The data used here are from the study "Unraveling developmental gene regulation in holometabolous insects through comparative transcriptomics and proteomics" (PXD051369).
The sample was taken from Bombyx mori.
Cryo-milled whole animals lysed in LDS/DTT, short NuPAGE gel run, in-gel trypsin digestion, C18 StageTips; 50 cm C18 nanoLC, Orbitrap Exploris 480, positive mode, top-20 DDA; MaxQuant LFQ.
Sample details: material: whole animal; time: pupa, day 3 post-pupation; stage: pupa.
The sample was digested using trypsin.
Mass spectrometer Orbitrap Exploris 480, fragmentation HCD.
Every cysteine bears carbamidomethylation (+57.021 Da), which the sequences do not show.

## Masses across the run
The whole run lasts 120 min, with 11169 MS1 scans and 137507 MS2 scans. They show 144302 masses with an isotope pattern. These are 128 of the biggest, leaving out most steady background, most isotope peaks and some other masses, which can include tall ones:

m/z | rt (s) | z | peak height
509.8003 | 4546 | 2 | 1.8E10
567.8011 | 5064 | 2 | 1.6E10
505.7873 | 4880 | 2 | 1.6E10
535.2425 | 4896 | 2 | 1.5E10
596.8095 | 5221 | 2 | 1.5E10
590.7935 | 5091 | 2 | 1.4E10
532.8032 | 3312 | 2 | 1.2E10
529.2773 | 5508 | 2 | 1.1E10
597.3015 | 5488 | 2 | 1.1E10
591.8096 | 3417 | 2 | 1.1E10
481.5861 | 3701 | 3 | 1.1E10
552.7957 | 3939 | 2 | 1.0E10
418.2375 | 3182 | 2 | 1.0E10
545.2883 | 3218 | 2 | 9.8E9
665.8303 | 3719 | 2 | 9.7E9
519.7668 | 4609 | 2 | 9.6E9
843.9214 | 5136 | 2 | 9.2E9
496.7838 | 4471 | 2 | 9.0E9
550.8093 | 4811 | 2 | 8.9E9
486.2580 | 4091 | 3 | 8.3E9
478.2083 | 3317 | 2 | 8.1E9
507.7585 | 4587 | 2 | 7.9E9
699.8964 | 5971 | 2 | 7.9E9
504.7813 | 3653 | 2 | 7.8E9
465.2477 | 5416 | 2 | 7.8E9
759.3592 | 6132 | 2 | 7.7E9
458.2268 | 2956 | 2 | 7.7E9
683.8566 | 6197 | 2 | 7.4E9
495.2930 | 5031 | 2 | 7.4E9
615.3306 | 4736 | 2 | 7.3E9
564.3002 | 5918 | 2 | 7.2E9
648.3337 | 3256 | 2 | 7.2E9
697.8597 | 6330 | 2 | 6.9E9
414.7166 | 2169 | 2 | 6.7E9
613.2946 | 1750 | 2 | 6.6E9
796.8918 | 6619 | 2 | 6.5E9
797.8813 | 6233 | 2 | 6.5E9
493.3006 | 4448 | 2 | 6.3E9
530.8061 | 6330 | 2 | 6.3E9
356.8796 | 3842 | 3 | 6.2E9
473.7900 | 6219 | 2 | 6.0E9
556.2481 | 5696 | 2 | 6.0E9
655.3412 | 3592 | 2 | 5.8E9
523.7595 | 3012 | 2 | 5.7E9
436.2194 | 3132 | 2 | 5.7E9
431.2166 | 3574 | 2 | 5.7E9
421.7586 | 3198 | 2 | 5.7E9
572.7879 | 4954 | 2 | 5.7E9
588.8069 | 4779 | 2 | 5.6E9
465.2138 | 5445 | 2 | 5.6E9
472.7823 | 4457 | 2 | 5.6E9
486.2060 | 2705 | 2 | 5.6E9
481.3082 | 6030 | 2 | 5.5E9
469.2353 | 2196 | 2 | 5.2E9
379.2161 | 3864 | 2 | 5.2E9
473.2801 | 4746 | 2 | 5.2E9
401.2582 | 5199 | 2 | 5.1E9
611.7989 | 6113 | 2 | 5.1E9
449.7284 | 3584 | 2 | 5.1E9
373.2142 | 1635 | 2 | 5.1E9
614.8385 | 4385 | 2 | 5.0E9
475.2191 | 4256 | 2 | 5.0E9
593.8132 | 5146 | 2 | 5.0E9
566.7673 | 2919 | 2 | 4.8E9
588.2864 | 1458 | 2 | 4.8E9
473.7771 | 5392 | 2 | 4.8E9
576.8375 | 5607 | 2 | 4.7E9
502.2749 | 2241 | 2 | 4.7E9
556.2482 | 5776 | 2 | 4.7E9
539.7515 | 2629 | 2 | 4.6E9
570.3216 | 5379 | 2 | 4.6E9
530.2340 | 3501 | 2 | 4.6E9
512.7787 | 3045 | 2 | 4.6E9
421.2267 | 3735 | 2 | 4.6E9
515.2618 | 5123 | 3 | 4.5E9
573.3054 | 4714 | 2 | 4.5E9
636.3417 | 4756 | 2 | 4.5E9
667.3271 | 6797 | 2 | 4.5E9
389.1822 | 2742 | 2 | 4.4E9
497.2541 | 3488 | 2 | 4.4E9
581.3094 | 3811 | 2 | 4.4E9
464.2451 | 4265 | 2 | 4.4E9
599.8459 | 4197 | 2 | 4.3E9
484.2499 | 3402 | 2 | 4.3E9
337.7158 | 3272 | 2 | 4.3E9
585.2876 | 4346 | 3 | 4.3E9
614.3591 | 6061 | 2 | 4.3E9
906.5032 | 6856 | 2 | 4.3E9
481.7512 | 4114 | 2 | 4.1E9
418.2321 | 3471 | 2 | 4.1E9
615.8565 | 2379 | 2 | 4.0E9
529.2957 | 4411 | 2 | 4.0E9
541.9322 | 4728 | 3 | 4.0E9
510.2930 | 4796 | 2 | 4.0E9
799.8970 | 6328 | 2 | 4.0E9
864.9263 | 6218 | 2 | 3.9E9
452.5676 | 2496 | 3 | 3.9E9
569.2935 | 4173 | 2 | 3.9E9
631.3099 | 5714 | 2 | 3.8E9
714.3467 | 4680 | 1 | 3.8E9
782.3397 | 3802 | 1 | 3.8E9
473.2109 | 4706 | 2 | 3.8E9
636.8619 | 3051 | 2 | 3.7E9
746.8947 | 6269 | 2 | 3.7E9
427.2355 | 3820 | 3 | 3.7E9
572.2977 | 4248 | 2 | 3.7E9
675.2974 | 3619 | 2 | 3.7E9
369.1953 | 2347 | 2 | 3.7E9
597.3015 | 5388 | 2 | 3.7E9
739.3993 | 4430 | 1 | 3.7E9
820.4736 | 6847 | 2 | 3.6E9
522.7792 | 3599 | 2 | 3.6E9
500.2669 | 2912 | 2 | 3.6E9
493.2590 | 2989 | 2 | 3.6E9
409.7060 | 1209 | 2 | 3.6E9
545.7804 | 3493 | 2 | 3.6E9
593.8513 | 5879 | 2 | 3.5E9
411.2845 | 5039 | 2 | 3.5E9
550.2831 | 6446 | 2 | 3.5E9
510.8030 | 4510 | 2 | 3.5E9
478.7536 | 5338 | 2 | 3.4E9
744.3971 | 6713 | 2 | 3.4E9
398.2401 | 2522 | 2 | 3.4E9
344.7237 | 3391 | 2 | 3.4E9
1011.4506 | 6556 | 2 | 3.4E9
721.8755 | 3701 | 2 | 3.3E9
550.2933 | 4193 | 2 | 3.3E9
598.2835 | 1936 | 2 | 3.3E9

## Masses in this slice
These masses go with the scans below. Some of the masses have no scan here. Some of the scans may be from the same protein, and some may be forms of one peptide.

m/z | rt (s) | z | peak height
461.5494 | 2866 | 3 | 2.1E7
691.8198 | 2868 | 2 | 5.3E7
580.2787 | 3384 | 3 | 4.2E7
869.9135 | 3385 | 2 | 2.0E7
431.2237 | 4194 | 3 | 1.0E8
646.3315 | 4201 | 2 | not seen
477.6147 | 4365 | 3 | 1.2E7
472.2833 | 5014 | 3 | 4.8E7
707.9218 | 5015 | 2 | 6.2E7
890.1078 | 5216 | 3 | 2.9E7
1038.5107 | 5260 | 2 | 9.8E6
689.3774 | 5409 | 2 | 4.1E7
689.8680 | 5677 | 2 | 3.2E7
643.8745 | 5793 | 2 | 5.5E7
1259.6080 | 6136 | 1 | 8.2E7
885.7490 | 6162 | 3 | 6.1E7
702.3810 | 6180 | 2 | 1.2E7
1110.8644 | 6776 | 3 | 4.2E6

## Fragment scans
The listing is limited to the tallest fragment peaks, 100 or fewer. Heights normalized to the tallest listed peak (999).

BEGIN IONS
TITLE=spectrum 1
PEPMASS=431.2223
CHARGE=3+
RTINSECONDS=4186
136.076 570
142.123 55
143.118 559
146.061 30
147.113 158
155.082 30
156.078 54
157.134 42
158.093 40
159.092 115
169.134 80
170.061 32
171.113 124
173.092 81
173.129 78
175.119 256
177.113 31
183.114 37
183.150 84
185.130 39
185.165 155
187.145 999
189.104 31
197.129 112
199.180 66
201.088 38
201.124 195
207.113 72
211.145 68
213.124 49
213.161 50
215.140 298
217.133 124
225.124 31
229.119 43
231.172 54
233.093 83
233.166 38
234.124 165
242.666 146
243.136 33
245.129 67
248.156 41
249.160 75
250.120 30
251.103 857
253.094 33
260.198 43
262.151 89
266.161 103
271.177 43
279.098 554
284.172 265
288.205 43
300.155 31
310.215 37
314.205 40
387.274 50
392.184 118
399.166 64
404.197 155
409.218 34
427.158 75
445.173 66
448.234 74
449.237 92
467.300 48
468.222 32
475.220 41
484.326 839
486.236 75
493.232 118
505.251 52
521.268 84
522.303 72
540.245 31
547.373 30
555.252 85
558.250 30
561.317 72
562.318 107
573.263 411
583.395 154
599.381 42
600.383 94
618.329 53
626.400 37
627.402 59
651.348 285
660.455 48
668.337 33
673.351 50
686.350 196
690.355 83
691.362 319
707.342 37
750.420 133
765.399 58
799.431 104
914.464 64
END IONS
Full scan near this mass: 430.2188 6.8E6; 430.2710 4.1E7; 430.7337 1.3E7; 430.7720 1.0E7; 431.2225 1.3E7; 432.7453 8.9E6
Interpretation: TIYDIISSDHK, probability 0.99
Peaks accounted for: {"187.145": "a2", "136.076": "imm. Y", "573.263": "y5", "215.140": "b2", "284.172": "y2", "686.350": "y6", "147.113": "y1", "493.232": "b4", "392.184": "int. IYD", "197.129": "b2-H2O", "799.431": "y7", "266.161": "y2-H2O", "555.252": "y5-H2O", "427.158": "int. SSDH", "486.236": "y4", "914.464": "y8", "475.220": "b4-H2O", "668.337": "y6-H2O", "468.222": "y4-H2O"}

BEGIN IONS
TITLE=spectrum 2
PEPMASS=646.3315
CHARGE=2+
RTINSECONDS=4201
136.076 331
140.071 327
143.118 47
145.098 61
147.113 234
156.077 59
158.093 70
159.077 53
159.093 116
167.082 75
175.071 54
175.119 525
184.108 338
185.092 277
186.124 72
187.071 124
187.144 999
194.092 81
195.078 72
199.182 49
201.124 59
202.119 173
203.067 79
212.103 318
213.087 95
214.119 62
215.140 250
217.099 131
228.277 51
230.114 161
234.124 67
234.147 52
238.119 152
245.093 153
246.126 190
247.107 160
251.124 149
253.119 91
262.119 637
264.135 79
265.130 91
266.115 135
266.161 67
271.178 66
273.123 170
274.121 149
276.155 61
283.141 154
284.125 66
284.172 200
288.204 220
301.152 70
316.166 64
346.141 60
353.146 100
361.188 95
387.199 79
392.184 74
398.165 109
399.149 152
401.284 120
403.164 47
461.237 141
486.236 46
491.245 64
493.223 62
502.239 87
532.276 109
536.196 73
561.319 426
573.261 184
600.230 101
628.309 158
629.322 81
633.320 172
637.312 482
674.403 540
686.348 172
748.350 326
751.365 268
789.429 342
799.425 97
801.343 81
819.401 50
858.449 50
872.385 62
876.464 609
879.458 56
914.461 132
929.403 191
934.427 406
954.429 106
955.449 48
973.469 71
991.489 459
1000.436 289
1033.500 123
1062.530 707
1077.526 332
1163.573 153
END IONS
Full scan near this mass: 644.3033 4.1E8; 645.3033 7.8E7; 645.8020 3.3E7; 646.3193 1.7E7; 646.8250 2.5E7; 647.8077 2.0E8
Same neutral mass as scan 1, at another charge and at about the same time. The peaks in common include that scan's b4, y1, y2, y4, y5, y6, y7 and y8.
Interpretation: TIYDIISSDHK, probability 0.99
Peaks accounted for: {"187.144": "a2", "1077.526": "y9", "136.076": "imm. Y", "215.140": "b2", "147.113": "y1", "284.172": "y2", "573.261": "y5", "686.348": "y6", "914.461": "y8", "799.425": "y7", "392.184": "int. IYD", "266.161": "y2-H2O", "493.223": "b4", "486.236": "y4"}

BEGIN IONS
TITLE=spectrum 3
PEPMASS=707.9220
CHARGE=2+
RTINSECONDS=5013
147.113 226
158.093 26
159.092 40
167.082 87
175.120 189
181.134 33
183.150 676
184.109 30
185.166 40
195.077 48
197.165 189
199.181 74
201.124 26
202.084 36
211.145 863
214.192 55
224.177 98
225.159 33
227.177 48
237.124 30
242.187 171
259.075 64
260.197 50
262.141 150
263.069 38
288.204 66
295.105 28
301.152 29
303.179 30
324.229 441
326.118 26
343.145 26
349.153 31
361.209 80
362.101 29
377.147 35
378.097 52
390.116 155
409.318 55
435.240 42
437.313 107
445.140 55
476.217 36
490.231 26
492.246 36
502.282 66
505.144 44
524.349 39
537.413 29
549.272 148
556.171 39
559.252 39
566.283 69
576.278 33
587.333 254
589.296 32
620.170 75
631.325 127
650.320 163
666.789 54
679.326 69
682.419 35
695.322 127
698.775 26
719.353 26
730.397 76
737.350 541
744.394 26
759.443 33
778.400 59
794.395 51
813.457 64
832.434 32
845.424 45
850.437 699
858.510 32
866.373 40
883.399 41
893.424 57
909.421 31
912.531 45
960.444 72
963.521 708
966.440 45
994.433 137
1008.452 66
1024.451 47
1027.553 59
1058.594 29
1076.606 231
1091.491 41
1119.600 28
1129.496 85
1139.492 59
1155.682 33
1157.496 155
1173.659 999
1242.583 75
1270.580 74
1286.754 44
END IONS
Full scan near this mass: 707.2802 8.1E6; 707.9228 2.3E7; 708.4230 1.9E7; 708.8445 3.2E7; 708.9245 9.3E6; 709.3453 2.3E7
Interpretation: KIPLIISTGMVDK, probability 0.99
Peaks accounted for: {"1173.659": "y11", "211.145": "int. IP", "963.521": "y9", "850.437": "y8", "183.150": "int. IP-CO", "737.350": "y7", "324.229": "int. IPL", "587.333": "y11 2+", "1076.606": "y10", "147.113": "y1", "242.187": "b2", "650.320": "y6", "262.141": "y2", "549.272": "y5", "437.313": "int. IPLI", "224.177": "b2-H2O", "361.209": "y3", "199.181": "int. LI-CO", "214.192": "a2", "227.177": "int. LI", "1286.754": "y12", "524.349": "int. PLIIS", "492.246": "y4", "377.147": "int. STGM", "225.159": "b2-NH3", "832.434": "y8-H2O", "1058.594": "y10-H2O", "201.124": "int. IS"}

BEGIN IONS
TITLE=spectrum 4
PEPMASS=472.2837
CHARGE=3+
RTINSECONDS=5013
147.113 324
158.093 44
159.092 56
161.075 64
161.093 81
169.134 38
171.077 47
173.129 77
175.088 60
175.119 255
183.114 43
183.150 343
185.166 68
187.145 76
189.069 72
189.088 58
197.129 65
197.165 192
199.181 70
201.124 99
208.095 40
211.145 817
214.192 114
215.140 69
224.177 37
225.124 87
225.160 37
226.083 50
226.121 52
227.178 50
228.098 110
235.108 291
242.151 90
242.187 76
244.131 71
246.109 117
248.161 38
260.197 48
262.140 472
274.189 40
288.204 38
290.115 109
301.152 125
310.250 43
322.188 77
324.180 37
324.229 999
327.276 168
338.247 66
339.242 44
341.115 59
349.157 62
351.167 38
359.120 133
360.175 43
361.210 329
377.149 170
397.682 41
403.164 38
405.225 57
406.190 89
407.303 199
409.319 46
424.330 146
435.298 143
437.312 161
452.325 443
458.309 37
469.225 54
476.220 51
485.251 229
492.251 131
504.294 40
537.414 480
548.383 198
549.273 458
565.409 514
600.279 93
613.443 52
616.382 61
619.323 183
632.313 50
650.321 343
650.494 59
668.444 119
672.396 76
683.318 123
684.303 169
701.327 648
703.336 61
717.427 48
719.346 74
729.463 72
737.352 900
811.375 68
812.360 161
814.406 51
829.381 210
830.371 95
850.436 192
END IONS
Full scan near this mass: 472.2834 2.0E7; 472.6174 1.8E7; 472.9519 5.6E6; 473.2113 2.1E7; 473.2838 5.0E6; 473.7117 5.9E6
Same neutral mass as scan 3, at another charge and at about the same time. Shared peaks include that scan's y1, y2, y3, y4, y5, y6, y7 and y8.
Interpretation: KIPLIISTGMVDK, probability 0.99
Peaks accounted for: {"324.229": "int. IPL", "737.352": "y7", "565.409": "b5", "537.414": "a5", "262.140": "y2", "549.273": "y5", "452.325": "b4", "650.321": "y6", "361.210": "y3", "147.113": "y1", "548.383": "b5-NH3", "850.436": "y8", "377.149": "int. STGM", "437.312": "int. IPLI", "424.330": "a4", "435.298": "b4-NH3", "492.251": "y4", "246.109": "int. STG", "214.192": "a2", "228.098": "int. STG-H2O", "242.187": "b2", "719.346": "y7-H2O", "244.131": "y2-H2O", "632.313": "y6-H2O", "339.242": "b3", "360.175": "y7-H2O 2+", "403.164": "int. GMVD", "225.160": "b2-NH3", "224.177": "b2-H2O"}

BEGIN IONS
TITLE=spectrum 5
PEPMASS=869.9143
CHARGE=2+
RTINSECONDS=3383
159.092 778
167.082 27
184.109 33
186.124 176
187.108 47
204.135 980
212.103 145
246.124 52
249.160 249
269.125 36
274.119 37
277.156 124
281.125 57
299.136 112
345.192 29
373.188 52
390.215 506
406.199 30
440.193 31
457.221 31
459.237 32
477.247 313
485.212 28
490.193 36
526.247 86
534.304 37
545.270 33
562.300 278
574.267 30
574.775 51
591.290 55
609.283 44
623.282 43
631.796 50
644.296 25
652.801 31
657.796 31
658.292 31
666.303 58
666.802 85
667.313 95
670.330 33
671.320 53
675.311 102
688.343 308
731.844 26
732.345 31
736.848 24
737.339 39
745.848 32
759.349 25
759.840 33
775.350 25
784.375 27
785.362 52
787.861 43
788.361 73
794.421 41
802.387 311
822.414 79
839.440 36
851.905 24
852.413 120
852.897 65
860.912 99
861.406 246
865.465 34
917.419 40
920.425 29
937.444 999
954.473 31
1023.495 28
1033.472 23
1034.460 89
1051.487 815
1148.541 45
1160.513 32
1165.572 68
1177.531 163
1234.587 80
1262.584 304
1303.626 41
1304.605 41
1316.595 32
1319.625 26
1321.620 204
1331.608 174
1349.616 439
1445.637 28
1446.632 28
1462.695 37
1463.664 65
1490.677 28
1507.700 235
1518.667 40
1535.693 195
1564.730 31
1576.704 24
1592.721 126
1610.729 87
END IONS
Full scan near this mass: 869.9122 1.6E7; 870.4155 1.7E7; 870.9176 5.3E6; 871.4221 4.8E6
Interpretation: YLERPYDNPNSWGK, probability 0.99
Peaks accounted for: {"937.444": "b7", "204.135": "y2", "1051.487": "b8", "159.092": "imm. W", "390.215": "y3", "1349.616": "b11", "477.247": "y4", "802.387": "y7", "688.343": "y6", "1262.584": "b10", "562.300": "b4", "249.160": "a2", "861.406": "precursor-NH3 2+", "1507.700": "a12", "1321.620": "a11", "1535.693": "b12", "186.124": "y2-H2O", "1331.608": "b11-H2O", "1177.531": "y10", "212.103": "int. NP", "1592.721": "b13", "277.156": "b2", "299.136": "int. PNS", "675.311": "b11 2+", "860.912": "precursor-H2O 2+", "667.313": "y11 2+", "1034.460": "b8-NH3", "526.247": "b8 2+", "666.802": "b11-NH3 2+", "1234.587": "a10", "822.414": "b6", "788.361": "b13-H2O 2+ 13C", "666.303": "b11-H2O 2+", "281.125": "int. PNS-H2O", "591.290": "y5", "671.320": "y6-NH3", "246.124": "int. SW-CO", "373.188": "y3-NH3", "785.362": "y7-NH3", "574.775": "b9 2+", "631.796": "b10 2+", "187.108": "y2-NH3", "1148.541": "b9", "787.861": "b13-H2O 2+", "623.282": "b10-NH3 2+", "794.421": "a6", "917.419": "y8", "1518.667": "b12-NH3", "274.119": "int. SW", "534.304": "a4", "490.193": "int. PYDN", "759.840": "b12-NH3 2+", "184.109": "int. NP-CO", "545.270": "b4-NH3", "670.330": "y6-H2O", "459.237": "y4-H2O", "1160.513": "y10-NH3", "1316.595": "y11-NH3", "1564.730": "a13", "732.345": "y12 2+ 13C", "574.267": "y5-NH3", "406.199": "b3", "920.425": "b7-NH3", "1023.495": "a8", "485.212": "int. PNSW", "1446.632": "y12-NH3 13C", "1445.637": "y12-NH3", "784.375": "y7-H2O", "731.844": "y12 2+", "759.349": "b12-H2O 2+", "1033.472": "b8-H2O"}

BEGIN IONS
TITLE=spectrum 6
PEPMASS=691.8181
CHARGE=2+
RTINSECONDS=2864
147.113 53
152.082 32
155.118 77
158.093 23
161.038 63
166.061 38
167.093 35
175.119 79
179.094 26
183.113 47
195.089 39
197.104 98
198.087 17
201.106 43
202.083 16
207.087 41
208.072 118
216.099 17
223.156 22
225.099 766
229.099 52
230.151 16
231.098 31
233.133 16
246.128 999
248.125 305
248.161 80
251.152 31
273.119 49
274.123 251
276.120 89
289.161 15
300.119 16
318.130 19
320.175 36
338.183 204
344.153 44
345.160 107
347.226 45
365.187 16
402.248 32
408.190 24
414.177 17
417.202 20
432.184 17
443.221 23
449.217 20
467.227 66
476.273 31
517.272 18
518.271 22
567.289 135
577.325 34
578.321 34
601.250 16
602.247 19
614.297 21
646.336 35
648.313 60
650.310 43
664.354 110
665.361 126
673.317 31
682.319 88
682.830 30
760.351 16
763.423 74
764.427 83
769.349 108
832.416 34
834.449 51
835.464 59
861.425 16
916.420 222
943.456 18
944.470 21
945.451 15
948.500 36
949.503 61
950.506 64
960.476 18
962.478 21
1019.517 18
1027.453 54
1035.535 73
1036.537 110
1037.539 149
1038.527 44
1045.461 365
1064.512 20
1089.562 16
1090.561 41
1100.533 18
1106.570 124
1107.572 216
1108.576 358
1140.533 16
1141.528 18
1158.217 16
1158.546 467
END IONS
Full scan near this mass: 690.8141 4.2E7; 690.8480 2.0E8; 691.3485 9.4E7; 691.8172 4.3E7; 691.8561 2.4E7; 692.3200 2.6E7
Interpretation: SHLEFSDTQYR, probability 0.90
Peaks accounted for: {"225.099": "b2", "1158.546": "y9", "1045.461": "b9", "916.420": "y7", "338.183": "b3", "567.289": "y4", "769.349": "y6", "197.104": "a2", "682.319": "y5", "175.119": "y1", "467.227": "b4", "648.313": "y10 2+", "1027.453": "b9-H2O", "207.087": "b2-H2O", "320.175": "b3-H2O", "158.093": "y1-NH3", "614.297": "b5", "449.217": "b4-H2O", "1141.528": "y9-NH3", "1140.533": "y9-H2O"}
Likely also present: CIASNAVSTEVTK, 2+, precursor 690.35. Ions: y1 147.113, y2 248.161, b2 274.123, b3 345.160, y4 476.273, y6 664.354, y7 763.423, y9 948.500, y10 1035.535, y11 1106.570

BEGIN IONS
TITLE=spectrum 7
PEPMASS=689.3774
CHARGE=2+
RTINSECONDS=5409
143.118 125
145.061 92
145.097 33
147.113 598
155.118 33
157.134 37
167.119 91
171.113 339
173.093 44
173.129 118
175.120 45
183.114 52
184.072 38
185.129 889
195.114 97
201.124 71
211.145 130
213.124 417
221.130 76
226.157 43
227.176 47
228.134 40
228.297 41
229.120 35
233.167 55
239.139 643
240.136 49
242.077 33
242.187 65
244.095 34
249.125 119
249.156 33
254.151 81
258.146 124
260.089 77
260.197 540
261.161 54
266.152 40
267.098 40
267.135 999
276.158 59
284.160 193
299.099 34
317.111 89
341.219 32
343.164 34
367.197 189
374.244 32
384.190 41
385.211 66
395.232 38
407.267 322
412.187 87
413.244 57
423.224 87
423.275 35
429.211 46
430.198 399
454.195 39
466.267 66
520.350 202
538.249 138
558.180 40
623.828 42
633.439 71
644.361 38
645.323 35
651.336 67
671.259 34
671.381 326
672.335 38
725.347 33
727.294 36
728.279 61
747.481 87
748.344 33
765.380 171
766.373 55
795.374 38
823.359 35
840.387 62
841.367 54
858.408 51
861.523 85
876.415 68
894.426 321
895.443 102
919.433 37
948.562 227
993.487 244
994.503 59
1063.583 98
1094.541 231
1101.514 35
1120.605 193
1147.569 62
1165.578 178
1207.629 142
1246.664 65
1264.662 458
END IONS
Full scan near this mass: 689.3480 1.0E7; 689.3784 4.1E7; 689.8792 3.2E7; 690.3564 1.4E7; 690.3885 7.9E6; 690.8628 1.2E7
Interpretation: IGSGDSNNLLFLK, probability 0.90
Peaks accounted for: {"147.113": "y1", "260.197": "y2", "1264.662": "y12", "430.198": "b5", "171.113": "b2", "407.267": "y3", "948.562": "y8", "520.350": "y4", "1120.605": "y10", "1207.629": "y11", "143.118": "a2", "258.146": "b3", "1063.583": "y9", "317.111": "int. DSN", "747.481": "y6", "412.187": "b5-H2O", "861.523": "y7", "260.089": "int. SGD", "633.439": "y5", "466.267": "y8-NH3 2+", "1246.664": "y12-H2O", "242.187": "y2-H2O", "840.387": "b9-H2O", "728.279": "b8-NH3", "841.367": "b9-NH3", "858.408": "b9", "240.136": "b3-H2O", "429.211": "int. SNNL", "623.828": "y12-H2O 2+", "727.294": "b8-H2O", "1101.514": "b11-NH3", "299.099": "int. DSN-H2O", "242.077": "int. SGD-H2O", "374.244": "y6 2+", "341.219": "int. NLL"}

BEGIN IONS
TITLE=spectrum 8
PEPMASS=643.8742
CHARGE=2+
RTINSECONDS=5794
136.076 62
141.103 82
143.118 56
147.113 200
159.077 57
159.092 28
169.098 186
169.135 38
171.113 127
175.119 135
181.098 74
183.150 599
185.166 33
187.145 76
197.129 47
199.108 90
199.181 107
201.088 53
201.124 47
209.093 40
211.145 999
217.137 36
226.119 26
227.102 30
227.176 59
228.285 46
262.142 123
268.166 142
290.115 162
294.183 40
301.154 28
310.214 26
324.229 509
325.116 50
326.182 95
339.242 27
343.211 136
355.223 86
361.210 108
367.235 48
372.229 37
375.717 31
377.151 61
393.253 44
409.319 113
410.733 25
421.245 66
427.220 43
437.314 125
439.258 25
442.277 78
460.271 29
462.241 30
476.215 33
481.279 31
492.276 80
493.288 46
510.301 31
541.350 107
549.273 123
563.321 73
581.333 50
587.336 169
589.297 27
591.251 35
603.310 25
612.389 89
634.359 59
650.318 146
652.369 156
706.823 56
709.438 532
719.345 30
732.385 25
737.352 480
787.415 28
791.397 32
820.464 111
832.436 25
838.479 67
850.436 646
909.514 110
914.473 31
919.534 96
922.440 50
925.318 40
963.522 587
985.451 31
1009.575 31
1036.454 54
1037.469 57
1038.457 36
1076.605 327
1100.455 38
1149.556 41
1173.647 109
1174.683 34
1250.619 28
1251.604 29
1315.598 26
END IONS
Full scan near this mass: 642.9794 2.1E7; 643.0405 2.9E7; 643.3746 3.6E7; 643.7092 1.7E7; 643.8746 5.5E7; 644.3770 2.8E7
Against scan 4, this peptide measures about 128.10 Da lighter. The peaks in common include scan 4's y1, y2, y3, y5, y6, y7 and y8. Moved by the same mass: that scan's b3 to 211.145 (b2 here), b4 to 324.229 (b3 here), b5 to 437.314 (b4 here).
Interpretation: IPLIISTGMVDK, probability 0.99
Peaks accounted for: {"211.145": "b2", "850.436": "y8", "183.150": "a2", "963.522": "y9", "324.229": "b3", "737.352": "y7", "1076.605": "y10", "147.113": "y1", "587.336": "y11 2+", "290.115": "int. TGM", "650.318": "y6", "437.314": "b4", "262.142": "y2", "549.273": "y5", "409.319": "a4", "361.210": "y3", "199.181": "int. LI-CO", "377.151": "int. STGM", "227.176": "int. LI", "159.077": "int. TG", "201.124": "int. IS", "719.345": "y7-H2O"}
Likely also present: EPLVAAAPAVVAEPAVVPAR, 3+, precursor 643.04. Ions: y1 175.119, b2 227.102, y3 343.211, b4 439.258, y4 442.277, y5 541.350, b6 581.333, y6 612.389, b7 652.369, y7 709.438, b9 820.464, y8 838.479, y9 909.514, b10 919.534

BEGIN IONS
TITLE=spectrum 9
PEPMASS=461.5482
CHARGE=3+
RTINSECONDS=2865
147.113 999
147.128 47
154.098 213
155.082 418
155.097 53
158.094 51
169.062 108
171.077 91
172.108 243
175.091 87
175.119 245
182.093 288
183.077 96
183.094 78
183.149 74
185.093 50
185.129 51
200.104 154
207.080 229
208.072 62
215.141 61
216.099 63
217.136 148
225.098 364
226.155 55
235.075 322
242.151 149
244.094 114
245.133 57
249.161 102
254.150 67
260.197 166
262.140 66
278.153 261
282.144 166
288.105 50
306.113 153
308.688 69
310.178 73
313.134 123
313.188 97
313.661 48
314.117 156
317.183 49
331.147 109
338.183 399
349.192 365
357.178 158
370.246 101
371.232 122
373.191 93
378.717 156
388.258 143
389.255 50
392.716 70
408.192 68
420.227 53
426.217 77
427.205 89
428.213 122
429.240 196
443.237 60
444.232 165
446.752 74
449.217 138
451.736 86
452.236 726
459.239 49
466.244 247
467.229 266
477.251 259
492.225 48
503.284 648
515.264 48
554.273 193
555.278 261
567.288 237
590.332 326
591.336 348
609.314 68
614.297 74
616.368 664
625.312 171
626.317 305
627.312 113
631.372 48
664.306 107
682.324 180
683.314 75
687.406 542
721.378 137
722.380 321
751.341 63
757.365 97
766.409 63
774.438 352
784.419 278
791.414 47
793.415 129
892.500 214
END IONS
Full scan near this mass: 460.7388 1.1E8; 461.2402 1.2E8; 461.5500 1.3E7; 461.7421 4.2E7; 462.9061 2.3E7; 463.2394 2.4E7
Same neutral mass as scan 6, in a different charge state and at about the same time. The peaks in common include scan 6's b2, b3, b4, b5, y1, y4 and y5.
Interpretation: SHLEFSDTQYR, probability 0.90
Peaks accounted for: {"338.183": "b3", "225.098": "b2", "467.229": "b4", "466.244": "y3", "175.119": "y1", "567.288": "y4", "682.324": "y5", "449.217": "b4-H2O", "664.306": "y5-H2O", "683.314": "b6-H2O", "614.297": "b5", "751.341": "y6-H2O", "158.094": "y1-NH3"}
Likely also present: QAMLQAMK, 2+, precursor 460.74. Ions: y1 147.113, b2 200.104, y2 278.153, b3 331.147, y3 349.192, b4 444.232, y4 477.251, y5 590.332, y6 721.378

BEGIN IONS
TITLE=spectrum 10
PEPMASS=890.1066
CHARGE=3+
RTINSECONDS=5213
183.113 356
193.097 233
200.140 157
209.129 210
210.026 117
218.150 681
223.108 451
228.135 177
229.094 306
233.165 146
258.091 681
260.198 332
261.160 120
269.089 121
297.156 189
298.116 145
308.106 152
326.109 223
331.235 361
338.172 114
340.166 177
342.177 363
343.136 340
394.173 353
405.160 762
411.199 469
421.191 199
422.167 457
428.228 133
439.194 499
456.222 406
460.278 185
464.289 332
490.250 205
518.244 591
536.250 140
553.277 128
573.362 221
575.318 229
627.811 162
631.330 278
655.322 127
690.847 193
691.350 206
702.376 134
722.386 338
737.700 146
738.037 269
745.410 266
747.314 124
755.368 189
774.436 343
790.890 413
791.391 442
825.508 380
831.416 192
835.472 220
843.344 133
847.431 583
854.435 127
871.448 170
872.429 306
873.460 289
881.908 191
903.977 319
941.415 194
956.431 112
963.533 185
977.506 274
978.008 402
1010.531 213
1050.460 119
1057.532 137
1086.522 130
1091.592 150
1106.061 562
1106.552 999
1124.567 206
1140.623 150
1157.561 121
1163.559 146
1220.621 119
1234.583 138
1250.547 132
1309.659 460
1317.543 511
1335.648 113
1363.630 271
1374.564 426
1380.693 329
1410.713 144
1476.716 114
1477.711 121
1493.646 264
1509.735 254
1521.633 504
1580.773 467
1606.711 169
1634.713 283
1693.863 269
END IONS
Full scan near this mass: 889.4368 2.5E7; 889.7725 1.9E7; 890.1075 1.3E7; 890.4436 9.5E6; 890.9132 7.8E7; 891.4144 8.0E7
Interpretation: IGGNNPCFIIAEAGQNHQGDIEIAK picked at isotope +2, probability 0.99
Peaks accounted for: {"1106.552": "y10-H2O", "405.160": "int. PCF", "218.150": "y2", "518.244": "int. PCFI", "847.431": "y16 2+", "1106.061": "y20 2+", "439.194": "b5-NH3", "1580.773": "y15", "1309.659": "y12", "791.391": "y15 2+ 13C", "790.890": "y15 2+", "456.222": "b5", "978.008": "y18 2+ 13C", "342.177": "b4", "331.235": "y3", "343.136": "int. GGNN", "1380.693": "y13", "903.977": "y17 2+", "229.094": "int. GGN", "873.460": "y8", "631.330": "int. PCFII", "977.506": "y18 2+", "1693.863": "y16", "745.410": "y7", "1509.735": "y14", "573.362": "y5", "1010.531": "y9", "691.350": "y13 2+ 13C", "1124.567": "y10", "421.191": "int. CFI", "690.847": "y13 2+", "755.368": "y14 2+", "460.278": "y4", "228.135": "b3", "200.140": "a3", "536.250": "b6-NH3", "1057.532": "y19 2+", "428.228": "y8-H2O 2+", "843.344": "b8-NH3", "553.277": "b6", "655.322": "y12 2+", "956.431": "b9-NH3"}

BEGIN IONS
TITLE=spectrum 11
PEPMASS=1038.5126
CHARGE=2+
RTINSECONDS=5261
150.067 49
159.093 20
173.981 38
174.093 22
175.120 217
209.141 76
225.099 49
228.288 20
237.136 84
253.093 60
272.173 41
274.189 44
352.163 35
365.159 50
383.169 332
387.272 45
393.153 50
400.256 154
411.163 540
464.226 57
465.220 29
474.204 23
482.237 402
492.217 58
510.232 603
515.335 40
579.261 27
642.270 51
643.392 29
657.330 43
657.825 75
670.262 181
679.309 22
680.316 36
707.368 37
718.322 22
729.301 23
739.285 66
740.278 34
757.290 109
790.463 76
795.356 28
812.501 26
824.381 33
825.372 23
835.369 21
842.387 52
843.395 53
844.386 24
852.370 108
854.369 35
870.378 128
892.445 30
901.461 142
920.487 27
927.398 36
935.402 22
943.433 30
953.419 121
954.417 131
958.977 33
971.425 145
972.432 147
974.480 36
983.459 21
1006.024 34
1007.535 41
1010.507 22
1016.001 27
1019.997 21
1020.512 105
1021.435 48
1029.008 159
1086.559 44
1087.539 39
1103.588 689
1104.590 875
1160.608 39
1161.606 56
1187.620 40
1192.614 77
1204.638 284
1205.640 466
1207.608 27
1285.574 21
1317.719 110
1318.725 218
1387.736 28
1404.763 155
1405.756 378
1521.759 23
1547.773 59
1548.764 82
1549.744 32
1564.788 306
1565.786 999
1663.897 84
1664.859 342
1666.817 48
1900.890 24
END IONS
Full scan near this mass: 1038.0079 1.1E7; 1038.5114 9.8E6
Interpretation: GTDHVCSLTPSEFQQLVR picked at isotope +2, probability 0.65; GTDHVCSLTPSEFQ[+0.9840]QLVR picked at isotope +1, probability 0.30
The 1 Da shift has two readings: isotope or deamidation.
Peaks accounted for, assuming the first: {"1565.786": "y13 13C", "1104.590": "y9 13C", "1103.588": "y9", "510.232": "b5", "411.163": "b4", "1205.640": "y10 13C", "482.237": "a5", "1405.756": "y12 13C", "383.169": "a4", "1564.788": "y13", "1204.638": "y10", "1318.725": "y11 13C", "175.120": "y1", "670.262": "b6", "1029.008": "precursor-NH3 2+", "1404.763": "y12", "972.432": "b9 13C", "971.425": "b9", "954.417": "b9-H2O 13C", "870.378": "b8", "953.419": "b9-H2O", "1317.719": "y11", "757.290": "b7", "852.370": "b8-H2O", "1548.764": "y13-NH3 13C", "790.463": "y6", "739.285": "b7-H2O", "1547.773": "y13-NH3", "492.217": "b5-H2O", "843.395": "a8 13C", "842.387": "a8", "642.270": "a6", "393.153": "b4-H2O", "387.272": "y3", "1086.559": "y9-NH3", "274.189": "y2", "1187.620": "y10-NH3", "515.335": "y4", "352.163": "int. DHV", "892.445": "y15-NH3 2+", "943.433": "a9", "643.392": "y5", "1387.736": "y12-NH3", "844.386": "b15 2+", "729.301": "a7", "835.369": "b15-H2O 2+"}

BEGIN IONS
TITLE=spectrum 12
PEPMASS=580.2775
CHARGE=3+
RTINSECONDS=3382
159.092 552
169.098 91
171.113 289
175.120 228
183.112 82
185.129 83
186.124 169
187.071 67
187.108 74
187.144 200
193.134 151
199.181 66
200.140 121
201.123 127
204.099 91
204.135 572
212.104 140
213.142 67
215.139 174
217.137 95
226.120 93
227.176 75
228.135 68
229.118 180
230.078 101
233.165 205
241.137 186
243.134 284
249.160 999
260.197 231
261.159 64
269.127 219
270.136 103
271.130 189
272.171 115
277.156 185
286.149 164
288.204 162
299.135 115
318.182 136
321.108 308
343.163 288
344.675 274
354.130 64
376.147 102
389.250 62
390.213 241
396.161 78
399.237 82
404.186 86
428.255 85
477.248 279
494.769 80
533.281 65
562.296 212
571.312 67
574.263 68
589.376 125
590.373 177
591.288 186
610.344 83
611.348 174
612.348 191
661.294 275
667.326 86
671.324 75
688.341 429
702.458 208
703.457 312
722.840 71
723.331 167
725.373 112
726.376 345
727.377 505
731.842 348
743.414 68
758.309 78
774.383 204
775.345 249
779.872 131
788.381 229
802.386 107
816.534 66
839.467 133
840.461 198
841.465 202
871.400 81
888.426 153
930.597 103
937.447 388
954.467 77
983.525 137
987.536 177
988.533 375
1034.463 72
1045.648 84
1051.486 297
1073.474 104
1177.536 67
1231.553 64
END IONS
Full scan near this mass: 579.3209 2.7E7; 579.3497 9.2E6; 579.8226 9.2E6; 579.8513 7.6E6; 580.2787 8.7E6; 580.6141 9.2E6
Same neutral mass as scan 5, in a different charge state and at about the same time. Recurring here: that scan's y3, y4, y5, y6, y7, y10, y11 2+ and y12 2+.
Interpretation: YLERPYDNPNSWGK, probability 0.99
Peaks accounted for: {"249.160": "a2", "204.135": "y2", "159.092": "imm. W", "688.341": "y6", "937.447": "b7", "731.842": "y12 2+", "1051.486": "b8", "477.248": "y4", "344.675": "y6 2+", "390.213": "y3", "788.381": "y13 2+", "562.296": "b4", "591.288": "y5", "277.156": "b2", "186.124": "y2-H2O", "723.331": "y12-NH3 2+", "779.872": "y13-NH3 2+", "299.135": "int. PNS", "802.386": "y7", "667.326": "y11 2+", "399.237": "int. LER", "671.324": "y6-NH3", "187.108": "y2-NH3", "1034.463": "b8-NH3", "722.840": "y12-H2O 2+", "1177.536": "y10"}

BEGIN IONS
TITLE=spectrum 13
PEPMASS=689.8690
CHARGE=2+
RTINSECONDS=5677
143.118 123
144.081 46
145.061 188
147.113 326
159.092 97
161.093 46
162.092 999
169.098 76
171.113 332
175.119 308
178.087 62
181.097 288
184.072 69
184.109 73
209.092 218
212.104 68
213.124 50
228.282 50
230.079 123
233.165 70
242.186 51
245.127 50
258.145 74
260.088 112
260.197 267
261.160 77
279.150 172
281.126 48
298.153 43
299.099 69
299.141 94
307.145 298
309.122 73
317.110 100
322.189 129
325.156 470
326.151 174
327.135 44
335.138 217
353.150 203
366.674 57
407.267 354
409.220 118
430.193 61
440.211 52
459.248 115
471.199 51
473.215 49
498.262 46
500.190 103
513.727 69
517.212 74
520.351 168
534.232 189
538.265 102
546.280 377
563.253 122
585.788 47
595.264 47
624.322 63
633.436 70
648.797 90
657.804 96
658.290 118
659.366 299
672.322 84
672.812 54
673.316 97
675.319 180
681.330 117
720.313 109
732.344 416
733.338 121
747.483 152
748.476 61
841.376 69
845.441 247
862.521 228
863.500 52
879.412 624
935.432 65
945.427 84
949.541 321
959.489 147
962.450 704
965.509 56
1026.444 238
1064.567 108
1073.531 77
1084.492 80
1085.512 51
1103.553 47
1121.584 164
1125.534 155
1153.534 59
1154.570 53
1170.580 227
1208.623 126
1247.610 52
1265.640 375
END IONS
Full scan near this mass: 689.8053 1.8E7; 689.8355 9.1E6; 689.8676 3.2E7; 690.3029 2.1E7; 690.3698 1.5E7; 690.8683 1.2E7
Against scan 7, this peptide measures about 0.98 Da heavier. The peaks in common include that scan's b3, b5, y1, y2, y3, y4, y5 and y6. Moved by the same mass: scan 7's y8 to 949.541, y9 to 1064.567, y10 to 1121.584, y11 to 1208.623, y12 to 1265.640.
Interpretation: IGSGDSN[+0.9840]NLLFLK, probability 0.80; IGSGDSNN[+0.9840]LLFLK, probability 0.20
The site of the modification is ambiguous.
Peaks accounted for, assuming the first: {"1265.640": "y12", "407.267": "y3", "171.113": "b2", "147.113": "y1", "949.541": "y8", "260.197": "y2", "520.351": "y4", "1121.584": "y10", "747.483": "y6", "1208.623": "y11", "143.118": "a2", "260.088": "int. SGD", "1064.567": "y9", "317.110": "int. SN[+0.9840]N", "258.145": "b3", "633.436": "y5", "299.099": "int. SN[+0.9840]N-H2O", "841.376": "b9-H2O", "624.322": "y12-H2O 2+", "430.193": "b5", "242.186": "y2-H2O"}

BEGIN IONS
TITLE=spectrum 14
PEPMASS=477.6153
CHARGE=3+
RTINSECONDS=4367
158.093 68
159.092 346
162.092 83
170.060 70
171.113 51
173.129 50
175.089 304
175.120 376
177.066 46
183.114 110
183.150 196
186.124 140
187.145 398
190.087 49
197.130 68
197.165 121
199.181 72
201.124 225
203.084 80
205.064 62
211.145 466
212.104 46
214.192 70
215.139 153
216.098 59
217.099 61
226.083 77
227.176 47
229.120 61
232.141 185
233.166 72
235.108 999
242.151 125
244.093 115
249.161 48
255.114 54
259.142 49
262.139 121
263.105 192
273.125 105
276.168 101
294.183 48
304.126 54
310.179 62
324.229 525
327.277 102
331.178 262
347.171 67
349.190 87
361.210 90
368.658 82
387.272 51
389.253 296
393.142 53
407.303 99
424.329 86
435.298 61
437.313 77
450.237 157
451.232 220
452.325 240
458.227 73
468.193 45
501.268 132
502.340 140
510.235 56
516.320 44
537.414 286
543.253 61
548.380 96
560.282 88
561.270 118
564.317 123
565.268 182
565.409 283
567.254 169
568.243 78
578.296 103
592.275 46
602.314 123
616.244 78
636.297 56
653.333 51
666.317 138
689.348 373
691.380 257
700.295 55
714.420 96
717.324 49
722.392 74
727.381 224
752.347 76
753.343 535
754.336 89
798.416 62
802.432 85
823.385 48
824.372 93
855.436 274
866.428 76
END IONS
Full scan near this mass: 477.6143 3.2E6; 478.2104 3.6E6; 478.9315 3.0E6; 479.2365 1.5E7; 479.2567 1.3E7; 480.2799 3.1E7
Against scan 3, the neutral mass is about 15.99 Da heavier. Shared peaks include that scan's y2 and y3. Shifted by that mass: scan 3's y5 to 565.268, y6 to 666.317, y7 to 753.343, y8 to 866.428.
Interpretation: KIPLIISTGM[+15.9949]VDK, probability 0.90
Peaks accounted for: {"753.343": "y7", "689.348": "y7-CH4SO", "537.414": "a5", "565.409": "b5", "452.325": "b4", "565.268": "y5", "666.317": "y6", "501.268": "y5-CH4SO", "602.314": "y6-CH4SO", "262.139": "y2", "548.380": "b5-NH3", "361.210": "y3", "424.329": "a4", "802.432": "y8-CH4SO", "866.428": "y8", "214.192": "a2", "435.298": "b4-NH3"}

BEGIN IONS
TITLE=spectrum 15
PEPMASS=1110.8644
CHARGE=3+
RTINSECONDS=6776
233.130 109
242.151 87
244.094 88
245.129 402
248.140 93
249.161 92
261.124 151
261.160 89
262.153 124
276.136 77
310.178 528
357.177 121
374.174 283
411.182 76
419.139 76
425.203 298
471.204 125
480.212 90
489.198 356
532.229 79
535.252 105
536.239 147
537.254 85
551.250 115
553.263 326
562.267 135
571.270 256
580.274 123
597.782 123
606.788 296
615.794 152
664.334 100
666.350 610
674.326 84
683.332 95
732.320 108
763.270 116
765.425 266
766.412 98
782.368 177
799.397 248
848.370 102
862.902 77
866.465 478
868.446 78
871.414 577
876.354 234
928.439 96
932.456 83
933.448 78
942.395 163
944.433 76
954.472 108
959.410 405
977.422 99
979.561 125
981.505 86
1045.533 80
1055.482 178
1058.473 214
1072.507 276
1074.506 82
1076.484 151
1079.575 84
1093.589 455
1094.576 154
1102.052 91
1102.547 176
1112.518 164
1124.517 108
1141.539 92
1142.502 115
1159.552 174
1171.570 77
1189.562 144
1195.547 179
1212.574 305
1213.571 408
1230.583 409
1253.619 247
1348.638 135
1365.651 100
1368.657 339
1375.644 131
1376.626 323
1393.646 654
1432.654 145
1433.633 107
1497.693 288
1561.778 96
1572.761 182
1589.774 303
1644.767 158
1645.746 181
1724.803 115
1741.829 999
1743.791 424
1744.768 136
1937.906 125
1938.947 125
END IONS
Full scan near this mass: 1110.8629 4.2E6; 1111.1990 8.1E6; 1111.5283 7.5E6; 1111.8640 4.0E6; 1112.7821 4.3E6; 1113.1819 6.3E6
Interpretation: QFCLLHCISAYPVPFEDCNLTVLQDYK, probability 0.99
Peaks accounted for: {"1741.829": "y14", "1393.646": "b11", "666.350": "y5", "871.414": "y14 2+", "310.178": "y2", "866.465": "y7", "1093.589": "y9", "1230.583": "b10", "1213.571": "b10-NH3", "959.410": "b7", "245.129": "int. PF", "489.198": "int. PFED", "1368.657": "y11", "553.263": "y4", "1376.626": "b11-NH3", "1212.574": "b10-H2O", "1589.774": "b13", "425.203": "y3", "606.788": "b10-H2O 2+", "1497.693": "y12", "374.174": "int. PFE", "1072.507": "b8", "765.425": "y6", "571.270": "b9-H2O 2+", "799.397": "b6", "1253.619": "y10", "1572.761": "b13-NH3", "1055.482": "b8-NH3", "782.368": "b6-NH3", "1159.552": "b9", "942.395": "b7-NH3", "1644.767": "y13", "615.794": "b10 2+", "261.124": "int. YP", "536.239": "y4-NH3", "1375.644": "b11-H2O", "1937.906": "y16", "979.561": "y8", "471.204": "b7-H2O 2+", "580.274": "b9 2+", "357.177": "int. LQD", "763.270": "int. PFEDCN", "1724.803": "y14-NH3", "1142.502": "b9-NH3", "233.130": "int. YP-CO", "535.252": "y4-H2O", "1365.651": "a11", "1561.778": "a13", "248.140": "a2", "1141.539": "b9-H2O", "480.212": "b7 2+", "244.094": "int. QD", "242.151": "int. LQ", "532.229": "b4-NH3", "276.136": "b2", "862.902": "y14-NH3 2+", "411.182": "int. LHC", "419.139": "b3-NH3"}

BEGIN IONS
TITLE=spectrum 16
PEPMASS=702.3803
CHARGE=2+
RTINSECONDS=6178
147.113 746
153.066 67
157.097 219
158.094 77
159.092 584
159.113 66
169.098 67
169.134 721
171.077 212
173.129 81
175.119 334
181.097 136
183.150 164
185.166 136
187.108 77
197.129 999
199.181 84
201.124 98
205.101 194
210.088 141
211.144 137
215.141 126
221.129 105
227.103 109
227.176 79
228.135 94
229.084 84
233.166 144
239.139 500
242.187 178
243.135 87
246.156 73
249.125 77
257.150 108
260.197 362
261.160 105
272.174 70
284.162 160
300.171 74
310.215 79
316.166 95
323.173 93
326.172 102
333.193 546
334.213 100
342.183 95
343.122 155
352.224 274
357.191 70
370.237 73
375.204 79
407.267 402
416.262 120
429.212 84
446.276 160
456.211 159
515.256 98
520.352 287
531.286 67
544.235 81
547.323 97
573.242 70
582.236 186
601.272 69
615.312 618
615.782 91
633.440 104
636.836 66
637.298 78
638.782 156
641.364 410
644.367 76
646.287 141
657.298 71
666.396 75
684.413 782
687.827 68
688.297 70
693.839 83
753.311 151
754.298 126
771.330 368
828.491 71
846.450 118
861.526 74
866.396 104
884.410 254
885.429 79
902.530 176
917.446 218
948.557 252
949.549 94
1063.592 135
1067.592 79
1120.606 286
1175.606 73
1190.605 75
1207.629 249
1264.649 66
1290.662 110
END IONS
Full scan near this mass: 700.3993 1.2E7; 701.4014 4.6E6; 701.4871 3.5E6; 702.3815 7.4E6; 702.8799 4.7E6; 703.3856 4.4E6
Relative to scan 7, this peptide measures about 26.01 Da heavier. Recurring here: scan 7's y4, y5, y7, y8, y9, y10, y11 and y12. Shifted by that mass: scan 7's b5 to 456.211, b9 to 884.410.
Interpretation: [+26.0157]-IGSGDSNNLLFLK, probability 0.85
Peaks accounted for: {"197.129": "b2", "147.113": "y1", "169.134": "a2", "407.267": "y3", "771.330": "b8", "260.197": "y2", "520.352": "y4", "1120.606": "y10", "884.410": "b9", "948.557": "y8", "1207.629": "y11", "242.187": "y2-H2O", "284.162": "b3", "456.211": "b5", "753.311": "b8-H2O", "1063.592": "y9", "754.298": "b8-NH3", "633.440": "y5", "866.396": "b9-H2O", "323.173": "b4-H2O", "429.212": "int. SNNL", "1190.605": "y11-NH3", "861.526": "y7", "1264.649": "y12"}

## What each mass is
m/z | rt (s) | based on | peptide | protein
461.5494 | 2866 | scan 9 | SHLEFSDTQYR | PseI/NeuA/B-like domain-containing protein (A0A8R2AUF9)
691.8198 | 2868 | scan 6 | SHLEFSDTQYR | PseI/NeuA/B-like domain-containing protein (A0A8R2AUF9)
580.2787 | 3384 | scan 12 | YLERPYDNPNSWGK | PseI/NeuA/B-like domain-containing protein (A0A8R2AUF9)
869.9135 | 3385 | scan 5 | YLERPYDNPNSWGK | PseI/NeuA/B-like domain-containing protein (A0A8R2AUF9)
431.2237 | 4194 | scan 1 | TIYDIISSDHK | PseI/NeuA/B-like domain-containing protein (A0A8R2AUF9)
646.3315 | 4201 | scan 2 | TIYDIISSDHK | PseI/NeuA/B-like domain-containing protein (A0A8R2AUF9)
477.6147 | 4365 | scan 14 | KIPLIISTGM[+15.9949]VDK | PseI/NeuA/B-like domain-containing protein (A0A8R2AUF9)
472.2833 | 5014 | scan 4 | KIPLIISTGMVDK | PseI/NeuA/B-like domain-containing protein (A0A8R2AUF9)
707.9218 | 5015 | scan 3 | KIPLIISTGMVDK | PseI/NeuA/B-like domain-containing protein (A0A8R2AUF9)
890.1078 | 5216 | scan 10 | IGGNNPCFIIAEAGQNHQGDIEIAK picked at isotope +2 | PseI/NeuA/B-like domain-containing protein (A0A8R2AUF9)
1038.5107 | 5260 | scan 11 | GTDHVCSLTPSEFQQLVR picked at isotope +2 (uncertain) | PseI/NeuA/B-like domain-containing protein (A0A8R2AUF9)
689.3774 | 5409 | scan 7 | IGSGDSNNLLFLK | PseI/NeuA/B-like domain-containing protein (A0A8R2AUF9)
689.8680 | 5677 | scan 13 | IGSGDSN[+0.9840]NLLFLK (site uncertain) | PseI/NeuA/B-like domain-containing protein (A0A8R2AUF9)
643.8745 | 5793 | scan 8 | IPLIISTGMVDK | PseI/NeuA/B-like domain-containing protein (A0A8R2AUF9)
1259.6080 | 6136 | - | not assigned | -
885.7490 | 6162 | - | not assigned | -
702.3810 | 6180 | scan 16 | [+26.0157]-IGSGDSNNLLFLK | PseI/NeuA/B-like domain-containing protein (A0A8R2AUF9)
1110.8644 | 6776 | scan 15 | QFCLLHCISAYPVPFEDCNLTVLQDYK | PseI/NeuA/B-like domain-containing protein (A0A8R2AUF9)

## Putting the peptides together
- Scans 1, 2, 3, 4, 5, 6, 7, 8, 9, 10, 11, 12, 13, 14, 15 and 16: 9 peptides of PseI/NeuA/B-like domain-containing protein (101744099, A0A8R2AUF9). These scans cover residues 12-36, 65-78, 85-95, 131-143, 149-161, 166-203 and 245-262 of its 349 residues.